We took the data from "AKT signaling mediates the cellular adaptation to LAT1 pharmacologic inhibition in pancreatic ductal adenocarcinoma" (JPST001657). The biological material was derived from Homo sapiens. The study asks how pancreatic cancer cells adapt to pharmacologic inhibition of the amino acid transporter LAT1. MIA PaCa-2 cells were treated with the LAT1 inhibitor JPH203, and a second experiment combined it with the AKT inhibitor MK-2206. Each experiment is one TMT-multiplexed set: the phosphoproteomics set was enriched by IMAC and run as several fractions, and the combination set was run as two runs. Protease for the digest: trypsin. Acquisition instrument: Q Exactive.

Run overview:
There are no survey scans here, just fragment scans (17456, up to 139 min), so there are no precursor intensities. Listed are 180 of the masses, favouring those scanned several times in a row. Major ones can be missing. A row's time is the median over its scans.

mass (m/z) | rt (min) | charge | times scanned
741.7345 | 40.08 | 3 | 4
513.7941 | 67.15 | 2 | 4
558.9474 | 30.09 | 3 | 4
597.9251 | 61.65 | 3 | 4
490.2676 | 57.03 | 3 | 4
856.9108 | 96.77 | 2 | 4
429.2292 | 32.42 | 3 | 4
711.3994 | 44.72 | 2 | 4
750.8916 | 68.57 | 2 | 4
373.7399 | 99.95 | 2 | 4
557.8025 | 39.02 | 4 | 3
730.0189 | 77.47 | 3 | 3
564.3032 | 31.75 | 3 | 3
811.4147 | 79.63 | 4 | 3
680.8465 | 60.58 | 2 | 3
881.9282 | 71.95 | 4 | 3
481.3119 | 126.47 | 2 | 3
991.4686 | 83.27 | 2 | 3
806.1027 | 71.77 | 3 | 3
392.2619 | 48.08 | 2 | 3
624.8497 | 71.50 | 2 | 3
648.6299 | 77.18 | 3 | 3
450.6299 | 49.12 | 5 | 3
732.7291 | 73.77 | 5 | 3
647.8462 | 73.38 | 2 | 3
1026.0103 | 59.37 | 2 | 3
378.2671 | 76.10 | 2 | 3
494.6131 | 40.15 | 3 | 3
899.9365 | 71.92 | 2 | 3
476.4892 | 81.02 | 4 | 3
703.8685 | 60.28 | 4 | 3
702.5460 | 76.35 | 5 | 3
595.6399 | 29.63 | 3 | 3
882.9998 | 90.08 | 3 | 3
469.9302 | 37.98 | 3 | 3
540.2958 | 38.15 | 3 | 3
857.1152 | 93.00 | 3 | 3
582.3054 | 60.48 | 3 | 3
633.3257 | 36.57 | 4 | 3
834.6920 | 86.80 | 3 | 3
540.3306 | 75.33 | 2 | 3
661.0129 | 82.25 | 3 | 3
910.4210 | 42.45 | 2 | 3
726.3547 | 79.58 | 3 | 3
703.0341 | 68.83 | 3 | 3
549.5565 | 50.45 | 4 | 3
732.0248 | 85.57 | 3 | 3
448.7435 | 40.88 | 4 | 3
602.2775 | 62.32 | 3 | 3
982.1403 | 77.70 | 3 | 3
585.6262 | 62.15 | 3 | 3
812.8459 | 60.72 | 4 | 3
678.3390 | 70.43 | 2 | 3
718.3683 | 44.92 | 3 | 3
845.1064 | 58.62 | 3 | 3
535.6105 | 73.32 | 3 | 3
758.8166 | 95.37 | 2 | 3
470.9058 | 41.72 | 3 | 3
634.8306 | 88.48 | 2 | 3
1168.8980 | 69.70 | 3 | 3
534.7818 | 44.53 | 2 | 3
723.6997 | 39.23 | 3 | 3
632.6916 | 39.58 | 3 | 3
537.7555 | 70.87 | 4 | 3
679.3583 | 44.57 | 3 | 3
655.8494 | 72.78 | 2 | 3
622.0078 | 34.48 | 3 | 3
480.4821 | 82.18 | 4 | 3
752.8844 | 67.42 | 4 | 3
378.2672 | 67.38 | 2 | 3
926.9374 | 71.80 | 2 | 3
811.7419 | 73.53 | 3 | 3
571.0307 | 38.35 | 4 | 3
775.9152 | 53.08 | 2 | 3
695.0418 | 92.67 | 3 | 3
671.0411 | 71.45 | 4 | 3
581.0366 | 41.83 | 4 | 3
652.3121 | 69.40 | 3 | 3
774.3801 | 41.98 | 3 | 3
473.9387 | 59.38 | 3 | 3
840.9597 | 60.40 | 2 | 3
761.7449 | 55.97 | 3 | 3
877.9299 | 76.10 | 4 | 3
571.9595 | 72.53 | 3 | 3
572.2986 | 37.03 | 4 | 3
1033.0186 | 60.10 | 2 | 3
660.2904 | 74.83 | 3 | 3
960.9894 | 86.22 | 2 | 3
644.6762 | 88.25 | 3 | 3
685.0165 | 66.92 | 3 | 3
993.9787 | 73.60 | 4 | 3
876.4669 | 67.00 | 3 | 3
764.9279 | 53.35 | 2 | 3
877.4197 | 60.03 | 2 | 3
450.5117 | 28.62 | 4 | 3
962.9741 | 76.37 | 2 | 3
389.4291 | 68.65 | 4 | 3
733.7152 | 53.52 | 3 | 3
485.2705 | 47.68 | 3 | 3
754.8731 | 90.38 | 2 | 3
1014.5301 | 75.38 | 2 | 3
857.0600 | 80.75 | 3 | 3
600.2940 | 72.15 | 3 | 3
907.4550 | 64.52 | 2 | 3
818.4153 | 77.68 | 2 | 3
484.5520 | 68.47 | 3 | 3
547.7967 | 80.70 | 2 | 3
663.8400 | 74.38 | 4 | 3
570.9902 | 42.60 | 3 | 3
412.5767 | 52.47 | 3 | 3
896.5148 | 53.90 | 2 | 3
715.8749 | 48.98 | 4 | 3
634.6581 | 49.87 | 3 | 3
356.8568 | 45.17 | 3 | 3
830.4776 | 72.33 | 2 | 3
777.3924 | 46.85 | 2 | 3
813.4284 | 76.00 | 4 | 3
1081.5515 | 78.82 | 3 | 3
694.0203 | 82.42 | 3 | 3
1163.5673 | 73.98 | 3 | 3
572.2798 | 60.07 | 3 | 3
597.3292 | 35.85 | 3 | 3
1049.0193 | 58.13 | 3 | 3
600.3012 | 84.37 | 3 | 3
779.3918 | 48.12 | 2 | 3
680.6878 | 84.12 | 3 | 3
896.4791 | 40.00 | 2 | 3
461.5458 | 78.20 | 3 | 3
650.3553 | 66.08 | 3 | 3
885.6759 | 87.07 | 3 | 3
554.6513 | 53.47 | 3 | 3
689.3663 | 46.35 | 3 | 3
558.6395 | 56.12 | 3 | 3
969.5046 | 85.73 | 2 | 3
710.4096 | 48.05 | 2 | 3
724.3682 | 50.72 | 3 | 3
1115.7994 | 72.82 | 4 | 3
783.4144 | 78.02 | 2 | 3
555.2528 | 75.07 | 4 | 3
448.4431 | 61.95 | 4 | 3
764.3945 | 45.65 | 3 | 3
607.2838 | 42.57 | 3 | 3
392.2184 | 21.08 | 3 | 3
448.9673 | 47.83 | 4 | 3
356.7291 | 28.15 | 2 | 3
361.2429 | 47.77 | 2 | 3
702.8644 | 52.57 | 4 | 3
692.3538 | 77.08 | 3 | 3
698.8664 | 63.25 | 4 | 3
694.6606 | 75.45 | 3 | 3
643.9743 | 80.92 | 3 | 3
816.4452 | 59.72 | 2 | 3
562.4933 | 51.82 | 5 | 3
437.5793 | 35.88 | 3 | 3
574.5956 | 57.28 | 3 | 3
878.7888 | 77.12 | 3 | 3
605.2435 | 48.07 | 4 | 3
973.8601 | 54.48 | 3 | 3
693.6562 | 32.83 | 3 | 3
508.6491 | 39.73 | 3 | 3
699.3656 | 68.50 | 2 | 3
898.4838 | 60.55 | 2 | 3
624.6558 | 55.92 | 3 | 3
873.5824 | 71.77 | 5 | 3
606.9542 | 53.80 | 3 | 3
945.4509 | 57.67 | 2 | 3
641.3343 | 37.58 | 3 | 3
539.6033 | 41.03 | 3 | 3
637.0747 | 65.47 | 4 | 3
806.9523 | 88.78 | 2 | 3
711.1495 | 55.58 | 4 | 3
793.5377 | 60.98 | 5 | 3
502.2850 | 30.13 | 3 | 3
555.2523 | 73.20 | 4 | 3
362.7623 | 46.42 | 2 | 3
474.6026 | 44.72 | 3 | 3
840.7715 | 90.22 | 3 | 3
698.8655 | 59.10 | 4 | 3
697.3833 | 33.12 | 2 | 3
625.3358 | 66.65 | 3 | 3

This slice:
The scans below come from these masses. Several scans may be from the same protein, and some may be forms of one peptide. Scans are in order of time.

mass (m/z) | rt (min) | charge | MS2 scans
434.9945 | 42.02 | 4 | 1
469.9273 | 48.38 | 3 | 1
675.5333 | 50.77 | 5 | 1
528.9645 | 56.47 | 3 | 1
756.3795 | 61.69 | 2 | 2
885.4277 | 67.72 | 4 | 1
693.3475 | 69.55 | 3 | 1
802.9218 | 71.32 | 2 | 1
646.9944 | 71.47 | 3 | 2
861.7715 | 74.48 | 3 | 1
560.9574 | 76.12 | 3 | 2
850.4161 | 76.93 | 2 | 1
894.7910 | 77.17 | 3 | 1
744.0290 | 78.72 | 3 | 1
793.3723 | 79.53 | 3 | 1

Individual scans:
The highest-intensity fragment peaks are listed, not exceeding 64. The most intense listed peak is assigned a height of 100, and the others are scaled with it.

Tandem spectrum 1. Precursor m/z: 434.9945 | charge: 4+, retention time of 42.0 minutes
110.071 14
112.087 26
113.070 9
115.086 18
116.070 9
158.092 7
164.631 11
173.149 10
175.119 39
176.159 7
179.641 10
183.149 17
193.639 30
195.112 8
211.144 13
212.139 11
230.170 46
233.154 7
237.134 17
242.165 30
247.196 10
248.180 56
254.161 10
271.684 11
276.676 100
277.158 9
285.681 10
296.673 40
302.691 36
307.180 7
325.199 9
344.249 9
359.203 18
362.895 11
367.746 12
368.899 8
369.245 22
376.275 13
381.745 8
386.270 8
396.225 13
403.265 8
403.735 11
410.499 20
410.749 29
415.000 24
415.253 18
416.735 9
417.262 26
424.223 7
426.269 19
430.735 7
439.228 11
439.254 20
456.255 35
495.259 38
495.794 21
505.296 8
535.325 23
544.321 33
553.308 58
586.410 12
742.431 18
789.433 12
Peak labels:
175.119 y1
359.203 y3
456.255 y4
553.308 y5
277.158 y5^2+
403.735 y7^2+
439.254 y8^2+
495.794 y9^2+
544.321 y10^2+
386.270 b1
193.639 b1^2+
242.165 b2^2+
430.735 b5^2+
158.092 y1-17
439.228 y4-17
789.433 y7-17
276.676 b3-98^2+
325.199 b4-98^2+
381.745 b5-98^2+
417.262 b6-98^2+
410.499 parent-98^4+
183.149 internal-PL-28
195.112 internal-PP
211.144 internal-PL
254.161 internal-PR
112.087 imm(R-17)
230.170 cleaved tag
410.749 parent-98^4+ 13C
Candidate: [TMT6plex]-RPS[Phospho]PLAPRPPPSR [99%]

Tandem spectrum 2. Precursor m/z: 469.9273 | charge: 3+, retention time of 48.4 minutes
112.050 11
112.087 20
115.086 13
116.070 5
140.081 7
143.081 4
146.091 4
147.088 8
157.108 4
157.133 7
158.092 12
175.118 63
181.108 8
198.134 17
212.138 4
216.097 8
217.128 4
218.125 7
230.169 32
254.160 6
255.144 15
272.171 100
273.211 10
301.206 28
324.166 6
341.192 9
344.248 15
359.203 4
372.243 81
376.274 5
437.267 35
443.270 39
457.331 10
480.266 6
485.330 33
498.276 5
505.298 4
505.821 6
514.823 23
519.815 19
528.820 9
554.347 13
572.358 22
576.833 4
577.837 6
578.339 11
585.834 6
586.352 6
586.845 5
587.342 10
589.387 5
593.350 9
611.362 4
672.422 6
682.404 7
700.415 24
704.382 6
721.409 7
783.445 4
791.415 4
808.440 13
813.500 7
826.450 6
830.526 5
Peak labels:
175.118 y1
272.171 y2
301.206 b1
372.243 b2
485.330 b3
572.358 b4
700.415 b5
813.500 b6
157.108 y1-18
158.092 y1-17
254.160 y2-18
255.144 y2-17
341.192 y3-98
505.298 y9-98^2+
554.347 b4-18
682.404 b5-18
519.815 b8-98^2+
273.211 a1
344.248 a2
457.331 a3
672.422 a5
437.267 parent-98^3+
704.382 parent^2+
216.097 internal-SQ
112.087 imm(R-17)
230.169 cleaved tag
Candidate: [TMT6plex]-AAISQLRS[Phospho]PR [99%]

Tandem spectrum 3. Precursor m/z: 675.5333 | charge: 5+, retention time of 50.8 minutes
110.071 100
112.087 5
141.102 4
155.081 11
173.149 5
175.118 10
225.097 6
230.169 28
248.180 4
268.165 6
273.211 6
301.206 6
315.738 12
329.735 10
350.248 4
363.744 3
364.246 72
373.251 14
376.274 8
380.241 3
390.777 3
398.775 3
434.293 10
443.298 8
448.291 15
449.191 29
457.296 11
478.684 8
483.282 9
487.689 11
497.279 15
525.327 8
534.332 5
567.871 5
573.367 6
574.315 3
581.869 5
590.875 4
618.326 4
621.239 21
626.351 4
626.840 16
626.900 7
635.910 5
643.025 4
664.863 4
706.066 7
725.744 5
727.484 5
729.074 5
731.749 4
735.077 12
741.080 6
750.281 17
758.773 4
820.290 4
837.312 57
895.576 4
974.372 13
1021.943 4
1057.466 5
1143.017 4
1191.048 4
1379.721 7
Peak labels:
175.118 y1
449.191 y3
225.097 y3^2+
621.239 y5
750.281 y6
837.312 y7
974.372 y8
487.689 y8^2+
1021.943 y19^2+
1057.466 y20^2+
1191.048 y23^2+
301.206 b1
329.735 b2^2+
497.279 b5^2+
574.315 b7^2+
820.290 y7-17
478.684 y8-18^2+
727.484 b3-98
364.246 b3-98^2+
895.576 b5-98
448.291 b5-98^2+
525.327 b7-98^2+
581.869 b8-98^2+
273.211 a1
155.081 internal-PG
268.165 internal-PGL
110.071 imm(H)
112.087 imm(R-17)
230.169 cleaved tag
Candidate: [TMT6plex]-AK[TMT6plex]S[Phospho]PAPGLASGDRPPSVSSVHSEGDC[Carbamidomethyl]NR [90%]

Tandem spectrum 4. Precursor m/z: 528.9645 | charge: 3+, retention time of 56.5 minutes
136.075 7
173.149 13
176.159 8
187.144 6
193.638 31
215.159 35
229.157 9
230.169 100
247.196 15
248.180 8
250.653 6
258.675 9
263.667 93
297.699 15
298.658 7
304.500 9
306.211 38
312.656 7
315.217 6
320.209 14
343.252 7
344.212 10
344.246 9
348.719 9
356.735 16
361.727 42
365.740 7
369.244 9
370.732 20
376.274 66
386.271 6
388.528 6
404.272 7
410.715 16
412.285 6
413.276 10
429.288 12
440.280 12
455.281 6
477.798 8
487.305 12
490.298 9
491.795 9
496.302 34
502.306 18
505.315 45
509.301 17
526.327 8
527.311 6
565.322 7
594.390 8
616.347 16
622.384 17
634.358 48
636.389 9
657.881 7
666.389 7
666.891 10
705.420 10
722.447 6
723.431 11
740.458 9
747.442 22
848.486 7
Peak labels:
376.274 y1
505.315 y2
634.358 y3
747.442 y4
848.486 y5
386.271 b1
193.638 b1^2+
229.157 b2^2+
312.656 b3^2+
487.305 y2-18
616.347 y3-18
440.280 b2-17
526.327 b3-98
263.667 b3-98^2+
320.209 b4-98^2+
740.458 b5-98
370.732 b5-98^2+
410.715 b5-18^2+
491.795 b7-98^2+
496.302 parent-98^3+
230.169 cleaved tag
Candidate: [TMT6plex]-RAS[Phospho]LTLEEK[TMT6plex] [99%]

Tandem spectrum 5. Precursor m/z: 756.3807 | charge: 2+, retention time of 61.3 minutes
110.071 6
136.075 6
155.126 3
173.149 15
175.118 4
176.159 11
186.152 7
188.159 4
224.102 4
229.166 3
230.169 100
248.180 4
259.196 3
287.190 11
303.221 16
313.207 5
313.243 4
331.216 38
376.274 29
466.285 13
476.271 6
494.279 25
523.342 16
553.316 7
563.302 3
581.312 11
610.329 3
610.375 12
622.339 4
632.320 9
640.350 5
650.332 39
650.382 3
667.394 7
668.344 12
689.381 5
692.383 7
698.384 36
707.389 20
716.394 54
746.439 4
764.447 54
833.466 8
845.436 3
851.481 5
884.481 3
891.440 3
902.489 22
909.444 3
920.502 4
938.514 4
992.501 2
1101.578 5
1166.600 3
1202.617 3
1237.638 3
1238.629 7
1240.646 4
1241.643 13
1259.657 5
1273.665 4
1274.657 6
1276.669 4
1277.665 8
Peak labels:
376.274 y1
523.342 y2
610.375 y3
667.394 y4
764.447 y5
331.216 b1
494.279 b2
581.312 b3
746.439 y5-18
833.466 y6-98
920.502 y7-98
476.271 b2-18
563.302 b3-18
650.332 b4-98
891.440 b7-98
303.221 a1
466.285 a2
553.316 a3
707.389 parent-98^2+
136.075 imm(Y)
230.169 cleaved tag
Candidate: [TMT6plex]-TYSS[Phospho]PGSFK[TMT6plex] [95%]

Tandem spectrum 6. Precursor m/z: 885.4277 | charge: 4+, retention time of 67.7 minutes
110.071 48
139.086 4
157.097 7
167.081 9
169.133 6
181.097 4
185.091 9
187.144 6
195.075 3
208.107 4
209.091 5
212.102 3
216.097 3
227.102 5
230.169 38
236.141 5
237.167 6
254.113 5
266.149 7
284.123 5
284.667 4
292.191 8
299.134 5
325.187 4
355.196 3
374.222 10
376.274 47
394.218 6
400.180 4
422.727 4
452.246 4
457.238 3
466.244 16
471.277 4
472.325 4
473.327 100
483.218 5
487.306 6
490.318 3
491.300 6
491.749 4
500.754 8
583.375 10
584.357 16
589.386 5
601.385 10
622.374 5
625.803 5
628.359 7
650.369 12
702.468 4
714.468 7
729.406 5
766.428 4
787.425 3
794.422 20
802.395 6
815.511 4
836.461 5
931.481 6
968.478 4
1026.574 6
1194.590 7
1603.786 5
Peak labels:
376.274 y1
491.300 y2
628.359 y3
729.406 y4
1026.574 y7
487.306 b3
650.369 b4
787.425 b5
394.218 b5^2+
422.727 b6^2+
931.481 b7
466.244 b7^2+
457.238 b7-18^2+
500.754 b8-98^2+
625.803 b10-98^2+
622.374 a4
284.123 internal-PEG
110.071 imm(H)
230.169 cleaved tag
Candidate: [TMT6plex]-SLGYHGSS[Phospho]YSPEGVEPVSPVSSPSLTHDK[TMT6plex] [60%] / [TMT6plex]-SLGYHGSSYS[Phospho]PEGVEPVSPVSSPSLTHDK[TMT6plex] [20%]
The site of the modification is ambiguous.

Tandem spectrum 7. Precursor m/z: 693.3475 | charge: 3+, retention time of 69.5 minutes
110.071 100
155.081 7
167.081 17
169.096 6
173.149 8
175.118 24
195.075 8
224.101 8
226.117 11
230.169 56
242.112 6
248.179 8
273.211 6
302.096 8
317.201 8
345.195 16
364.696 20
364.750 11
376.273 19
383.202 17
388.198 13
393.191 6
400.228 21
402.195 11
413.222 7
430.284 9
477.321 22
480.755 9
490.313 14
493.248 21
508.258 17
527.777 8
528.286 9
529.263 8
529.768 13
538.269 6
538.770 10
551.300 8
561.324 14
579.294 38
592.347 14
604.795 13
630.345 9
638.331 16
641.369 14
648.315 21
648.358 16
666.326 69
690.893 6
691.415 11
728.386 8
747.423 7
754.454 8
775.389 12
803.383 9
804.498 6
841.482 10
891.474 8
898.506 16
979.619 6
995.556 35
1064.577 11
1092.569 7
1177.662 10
Peak labels:
175.118 y1
400.228 y3
528.286 y4
641.369 y5
754.454 y6
841.482 y7
898.506 y8
995.556 y9
345.195 b1
508.258 b2
579.294 b3
666.326 b4
803.383 b5
402.195 b5^2+
383.202 y3-17
1064.577 y10-98
1177.662 y11-98
648.315 b4-18
393.191 b5-18^2+
493.248 b7-98^2+
317.201 a1
551.300 a3
638.331 a4
775.389 a5
155.081 internal-PG
224.101 internal-PGS-18
226.117 internal-QP
242.112 internal-PGS
110.071 imm(H)
230.169 cleaved tag
Candidate: [TMT6plex]-DYASHLS[Phospho]PGSIIQPQR [99%]

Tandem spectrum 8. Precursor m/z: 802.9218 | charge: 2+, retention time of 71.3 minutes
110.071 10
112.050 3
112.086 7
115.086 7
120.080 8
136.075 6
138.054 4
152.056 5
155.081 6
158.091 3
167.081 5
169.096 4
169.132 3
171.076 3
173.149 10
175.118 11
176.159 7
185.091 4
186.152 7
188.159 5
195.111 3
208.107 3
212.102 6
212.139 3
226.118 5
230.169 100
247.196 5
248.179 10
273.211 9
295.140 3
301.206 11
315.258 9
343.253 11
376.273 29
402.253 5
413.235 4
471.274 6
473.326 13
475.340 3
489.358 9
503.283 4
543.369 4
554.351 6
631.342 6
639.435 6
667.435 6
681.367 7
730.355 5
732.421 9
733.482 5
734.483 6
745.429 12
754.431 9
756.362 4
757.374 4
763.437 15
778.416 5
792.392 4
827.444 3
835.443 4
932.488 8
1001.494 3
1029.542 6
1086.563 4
Peak labels:
376.273 y1
489.358 y2
733.482 y4
301.206 b1
402.253 b2
471.274 b3-98
273.211 a1
230.169 cleaved tag
Candidate: [TMT6plex]-ATS[Phospho]TSDMLLK[TMT6plex] [45%] / [TMT6plex]-ATSTS[Phospho]DMLLK[TMT6plex] [30%] / [TMT6plex]-ATST[Phospho]SDMLLK[TMT6plex] [10%]
The site of the modification is ambiguous.

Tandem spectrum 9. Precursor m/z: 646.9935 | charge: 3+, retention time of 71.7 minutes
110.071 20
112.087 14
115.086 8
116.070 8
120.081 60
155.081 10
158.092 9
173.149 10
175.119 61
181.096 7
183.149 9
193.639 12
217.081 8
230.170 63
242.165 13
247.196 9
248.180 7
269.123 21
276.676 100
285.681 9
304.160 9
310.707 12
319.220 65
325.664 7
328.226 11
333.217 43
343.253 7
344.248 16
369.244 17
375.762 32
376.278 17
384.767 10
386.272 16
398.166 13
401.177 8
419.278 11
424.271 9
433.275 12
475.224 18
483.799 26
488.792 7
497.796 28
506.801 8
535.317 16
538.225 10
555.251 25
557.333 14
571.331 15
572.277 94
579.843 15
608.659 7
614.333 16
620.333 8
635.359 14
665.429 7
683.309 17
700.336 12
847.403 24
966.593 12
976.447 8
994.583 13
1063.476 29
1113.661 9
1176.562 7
Peak labels:
175.119 y1
304.160 y2
475.224 y4
572.277 y5
700.336 y6
847.403 y7
976.447 y8
1063.476 y9
1176.562 y10
386.272 b1
193.639 b1^2+
242.165 b2^2+
325.664 b3^2+
158.092 y1-17
401.177 y3-17
555.251 y5-17
683.309 y6-17
276.676 b3-98^2+
665.429 b4-98
333.217 b4-98^2+
433.275 b6-98^2+
994.583 b7-98
497.796 b7-98^2+
571.331 b8-98^2+
635.359 b9-98^2+
614.333 parent-98^3+
155.081 internal-PG
217.081 internal-SE
269.123 internal-PGN
398.166 internal-PGNE
112.087 imm(R-17)
120.081 imm(F)
230.170 cleaved tag
Candidate: [TMT6plex]-RPS[Phospho]LLSEFQPGNER [99%]

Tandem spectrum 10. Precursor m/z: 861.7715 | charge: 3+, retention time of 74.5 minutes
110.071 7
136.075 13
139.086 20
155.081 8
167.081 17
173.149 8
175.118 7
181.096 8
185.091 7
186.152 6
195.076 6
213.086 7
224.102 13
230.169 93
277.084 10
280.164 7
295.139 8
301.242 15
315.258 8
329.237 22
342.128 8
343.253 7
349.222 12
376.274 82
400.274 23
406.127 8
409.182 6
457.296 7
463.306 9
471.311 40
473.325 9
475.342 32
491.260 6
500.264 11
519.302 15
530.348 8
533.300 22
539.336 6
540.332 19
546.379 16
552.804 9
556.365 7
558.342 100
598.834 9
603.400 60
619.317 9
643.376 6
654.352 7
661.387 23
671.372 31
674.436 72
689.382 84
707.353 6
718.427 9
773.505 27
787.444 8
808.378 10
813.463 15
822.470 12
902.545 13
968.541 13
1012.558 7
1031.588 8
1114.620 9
Peak labels:
376.274 y1
475.342 y2
546.379 y3
603.400 y4
674.436 y5
773.505 y6
902.545 y7
1031.588 y8
329.237 b1
400.274 b2
471.311 b3
558.342 b4
689.382 b5
1114.620 y9-64
540.332 b4-18
671.372 b5-18
968.541 b8-98
301.242 a1
530.348 a4
661.387 a5
155.081 internal-PG
277.084 internal-M[Oxidation]E
406.127 internal-M[Oxidation]EE
230.169 cleaved tag
Candidate: [TMT6plex]-VAASMPLS[Phospho]PGGQM[Oxidation]EEVAGAVK[TMT6plex] [99%]

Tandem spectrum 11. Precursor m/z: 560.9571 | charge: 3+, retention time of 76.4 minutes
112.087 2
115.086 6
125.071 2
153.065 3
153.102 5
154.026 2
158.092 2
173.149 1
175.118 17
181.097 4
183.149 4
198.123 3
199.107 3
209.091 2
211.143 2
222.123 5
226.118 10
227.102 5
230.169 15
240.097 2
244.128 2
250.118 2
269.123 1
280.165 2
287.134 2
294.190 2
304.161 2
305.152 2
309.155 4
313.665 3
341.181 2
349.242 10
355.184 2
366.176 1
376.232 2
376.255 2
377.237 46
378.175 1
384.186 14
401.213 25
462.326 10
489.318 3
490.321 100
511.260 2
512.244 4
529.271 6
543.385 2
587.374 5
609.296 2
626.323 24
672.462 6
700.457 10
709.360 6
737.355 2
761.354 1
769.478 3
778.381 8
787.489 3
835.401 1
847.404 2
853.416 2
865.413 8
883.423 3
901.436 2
Peak labels:
175.118 y1
304.161 y2
401.213 y3
529.271 y4
626.323 y5
313.665 y5^2+
377.237 b1
490.321 b2
587.374 b3
700.457 b4
787.489 b5
158.092 y1-17
287.134 y2-17
384.186 y3-17
511.260 y4-18
512.244 y4-17
609.296 y5-17
305.152 y5-17^2+
709.360 y6-98
355.184 y6-98^2+
883.423 y8-98
769.478 b5-18
349.242 a1
462.326 a2
672.462 a4
183.149 internal-LP-28
198.123 internal-PQ-28
199.107 internal-PE-28
209.091 internal-PE-18
211.143 internal-LP
226.118 internal-PQ
227.102 internal-PE
112.087 imm(R-17)
230.169 cleaved tag
Candidate: [TMT6plex]-FLPISST[Phospho]PQPER [95%]

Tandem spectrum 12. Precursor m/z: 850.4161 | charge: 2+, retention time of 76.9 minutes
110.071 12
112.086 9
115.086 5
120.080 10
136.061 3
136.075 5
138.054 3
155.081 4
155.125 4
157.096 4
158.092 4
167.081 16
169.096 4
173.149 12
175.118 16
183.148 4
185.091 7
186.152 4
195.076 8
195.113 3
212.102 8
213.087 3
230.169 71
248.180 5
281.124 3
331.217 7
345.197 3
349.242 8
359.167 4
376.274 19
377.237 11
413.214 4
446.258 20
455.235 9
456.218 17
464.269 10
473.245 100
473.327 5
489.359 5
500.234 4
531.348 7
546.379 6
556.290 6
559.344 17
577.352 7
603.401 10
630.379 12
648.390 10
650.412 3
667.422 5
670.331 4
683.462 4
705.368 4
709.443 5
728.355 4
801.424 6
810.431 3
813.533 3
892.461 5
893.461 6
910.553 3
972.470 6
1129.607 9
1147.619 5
Peak labels:
175.118 y1
473.245 y4
972.470 y9
377.237 b1
728.355 b4
158.092 y1-17
359.167 y3-17
455.235 y4-18
456.218 y4-17
446.258 b2-98
559.344 b3-98
630.379 b4-98
1129.607 b9-98
349.242 a1
801.424 parent-98^2+
157.096 internal-PS-28
167.081 internal-PS-18
169.096 internal-AP
185.091 internal-PS
213.087 internal-DP
500.234 internal-PSSLD
112.086 imm(R-17)
120.080 imm(F)
230.169 cleaved tag
Candidate: [TMT6plex]-FS[Phospho]IAPSSLDPSNR [95%]

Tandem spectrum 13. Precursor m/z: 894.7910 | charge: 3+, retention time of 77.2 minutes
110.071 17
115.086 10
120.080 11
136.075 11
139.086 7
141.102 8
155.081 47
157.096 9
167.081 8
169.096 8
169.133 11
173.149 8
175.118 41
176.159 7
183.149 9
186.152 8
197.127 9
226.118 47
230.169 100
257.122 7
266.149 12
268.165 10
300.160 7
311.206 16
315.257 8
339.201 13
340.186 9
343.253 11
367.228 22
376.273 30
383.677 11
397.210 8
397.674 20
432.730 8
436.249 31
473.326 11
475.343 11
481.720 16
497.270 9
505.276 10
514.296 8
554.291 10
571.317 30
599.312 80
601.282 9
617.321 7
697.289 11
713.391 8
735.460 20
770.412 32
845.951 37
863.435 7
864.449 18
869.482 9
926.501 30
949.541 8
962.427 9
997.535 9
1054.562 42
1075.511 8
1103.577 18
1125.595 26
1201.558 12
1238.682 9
Peak labels:
175.118 y1
514.296 y4
571.317 y5
713.391 y7
770.412 y8
869.482 y9
926.501 y10
997.535 y11
1054.562 y12
1125.595 y13
1238.682 y14
367.228 b1
697.289 b3
397.674 b4^2+
962.427 b6
481.720 b6^2+
1075.511 b7
497.270 y4-17
554.291 y5-17
436.249 b2-98
599.312 b3-98
300.160 b3-98^2+
397.210 b5-98^2+
864.449 b6-98
432.730 b6-98^2+
1201.558 b9-18
601.282 b9-18^2+
141.102 internal-PA-28
155.081 internal-PG
157.096 internal-GV
169.096 internal-PA
226.118 internal-PGA
257.122 internal-AGAG
266.149 internal-PPA
268.165 internal-GPL
339.201 internal-PALG
340.186 internal-PLE
110.071 imm(H)
136.075 imm(Y)
230.169 cleaved tag
Candidate: [TMT6plex]-HS[Phospho]YPPALGSPGALAGAGVGAAGPLER [99%]

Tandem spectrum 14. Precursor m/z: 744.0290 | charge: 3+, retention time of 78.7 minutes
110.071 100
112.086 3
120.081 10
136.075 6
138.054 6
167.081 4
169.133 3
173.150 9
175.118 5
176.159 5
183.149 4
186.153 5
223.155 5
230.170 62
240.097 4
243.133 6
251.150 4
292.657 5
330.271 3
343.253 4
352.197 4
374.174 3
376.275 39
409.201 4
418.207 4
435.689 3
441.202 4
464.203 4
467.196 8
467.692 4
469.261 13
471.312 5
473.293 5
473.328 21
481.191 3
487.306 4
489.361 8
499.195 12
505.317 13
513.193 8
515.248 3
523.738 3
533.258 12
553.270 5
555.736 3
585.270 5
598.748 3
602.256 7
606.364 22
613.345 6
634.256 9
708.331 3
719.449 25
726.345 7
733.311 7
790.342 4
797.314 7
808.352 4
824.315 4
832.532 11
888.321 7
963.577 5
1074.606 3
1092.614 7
Peak labels:
376.275 y1
505.317 y2
606.364 y3
719.449 y4
832.532 y5
963.577 y6
1092.614 y7
888.321 b5
513.193 b6^2+
634.256 b8^2+
487.306 y2-18
1074.606 y7-18
533.258 b3-98
790.342 b5-98
824.315 b5-64
464.203 b6-98^2+
585.270 b8-98^2+
223.155 internal-HI-28
243.133 internal-IE
251.150 internal-HI
374.174 internal-IEM
110.071 imm(H)
230.170 cleaved tag
Candidate: [TMT6plex]-M[Oxidation]SS[Phospho]PC[Carbamidomethyl]HIEMILTEK[TMT6plex] [75%] / [TMT6plex]-M[Oxidation]S[Phospho]SPC[Carbamidomethyl]HIEMILTEK[TMT6plex] [20%]
The site of the modification is ambiguous.

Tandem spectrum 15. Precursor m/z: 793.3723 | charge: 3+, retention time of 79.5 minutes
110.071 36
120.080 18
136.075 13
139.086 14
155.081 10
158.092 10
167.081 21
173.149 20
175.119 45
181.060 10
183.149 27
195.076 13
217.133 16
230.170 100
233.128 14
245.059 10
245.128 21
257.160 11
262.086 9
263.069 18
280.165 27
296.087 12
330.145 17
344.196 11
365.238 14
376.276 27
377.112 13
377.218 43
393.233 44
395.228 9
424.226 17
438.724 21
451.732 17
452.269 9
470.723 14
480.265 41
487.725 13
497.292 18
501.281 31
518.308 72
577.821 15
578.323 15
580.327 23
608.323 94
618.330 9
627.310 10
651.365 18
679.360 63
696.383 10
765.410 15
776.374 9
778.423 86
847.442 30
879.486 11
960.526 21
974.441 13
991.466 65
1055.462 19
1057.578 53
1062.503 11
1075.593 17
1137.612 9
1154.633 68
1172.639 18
Peak labels:
175.119 y1
518.308 y4
778.423 y6
393.233 b1
480.265 b2
608.323 b3
679.360 b4
1055.462 b7
158.092 y1-17
257.160 y2-17
501.281 y4-17
847.442 y7-98
424.226 y7-98^2+
960.526 y8-98
1057.578 y9-98
1154.633 y10-98
577.821 y10-98^2+
776.374 b5-17
991.466 b7-64
1062.503 b8-64
365.238 a1
452.269 a2
580.327 a3
651.365 a4
217.133 internal-PF-28
245.128 internal-PF
262.086 internal-NM[Oxidation]
263.069 internal-M[Oxidation]D
344.196 internal-PFV
377.112 internal-NM[Oxidation]D
120.080 imm(F)
136.075 imm(Y)
230.170 cleaved tag
578.323 y10-98^2+ 13C
Candidate: [TMT6plex]-YSQANM[Oxidation]DAPPLS[Phospho]PYPFVR [99%]

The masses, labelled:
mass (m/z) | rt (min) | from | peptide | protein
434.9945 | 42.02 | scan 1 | [TMT6plex]-RPS[Phospho]PLAPRPPPSR | KMT2B
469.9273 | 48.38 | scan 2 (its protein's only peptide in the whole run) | [TMT6plex]-AAISQLRS[Phospho]PR | OXSR1 (rests on one peptide)
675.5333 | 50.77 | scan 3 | [TMT6plex]-AK[TMT6plex]S[Phospho]PAPGLASGDRPPSVSSVHSEGDC[Carbamidomethyl]NR | NCOR2
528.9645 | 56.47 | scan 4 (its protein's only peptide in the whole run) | [TMT6plex]-RAS[Phospho]LTLEEK[TMT6plex] | SCYL2 (rests on one peptide)
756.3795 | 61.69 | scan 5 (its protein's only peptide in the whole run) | [TMT6plex]-TYSS[Phospho]PGSFK[TMT6plex] | ZCCHC7 (rests on one peptide)
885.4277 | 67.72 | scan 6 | [TMT6plex]-SLGYHGSS[Phospho]YSPEGVEPVSPVSSPSLTHDK[TMT6plex] (uncertain) | NCOR2, if the peptide is right
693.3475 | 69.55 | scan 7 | [TMT6plex]-DYASHLS[Phospho]PGSIIQPQR | NCOR2
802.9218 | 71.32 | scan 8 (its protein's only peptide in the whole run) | [TMT6plex]-ATS[Phospho]TSDMLLK[TMT6plex] (site uncertain) | RBM22 (rests on one peptide)
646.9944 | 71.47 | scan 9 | [TMT6plex]-RPS[Phospho]LLSEFQPGNER | NCOR2
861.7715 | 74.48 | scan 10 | [TMT6plex]-VAASMPLS[Phospho]PGGQM[Oxidation]EEVAGAVK[TMT6plex] | KMT2B
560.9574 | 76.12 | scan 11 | [TMT6plex]-FLPISST[Phospho]PQPER | SPIRE1
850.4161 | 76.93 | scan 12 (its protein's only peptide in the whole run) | [TMT6plex]-FS[Phospho]IAPSSLDPSNR | PLK1 (rests on one peptide)
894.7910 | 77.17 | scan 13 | [TMT6plex]-HS[Phospho]YPPALGSPGALAGAGVGAAGPLER | AJUBA
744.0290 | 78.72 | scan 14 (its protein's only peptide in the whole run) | [TMT6plex]-M[Oxidation]SS[Phospho]PC[Carbamidomethyl]HIEMILTEK[TMT6plex] (site uncertain) | RPL17 (rests on one peptide)
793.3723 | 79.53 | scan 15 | [TMT6plex]-YSQANM[Oxidation]DAPPLS[Phospho]PYPFVR | RBL2

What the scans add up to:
- Scans 1 and 10: 2 peptides of Histone-lysine N-methyltransferase 2B (KMT2B, Q9UMN6). These scans cover residues 814-834 and 1915-1927 of its 2715 residues.
- Scans 3, 7 and 9: 3 peptides of Nuclear receptor corepressor 2 (NCOR2, Q9Y618). These scans cover residues 48-63, 65-78 and 2411-2438 of its 2514 residues. Scan 6 may belong here too.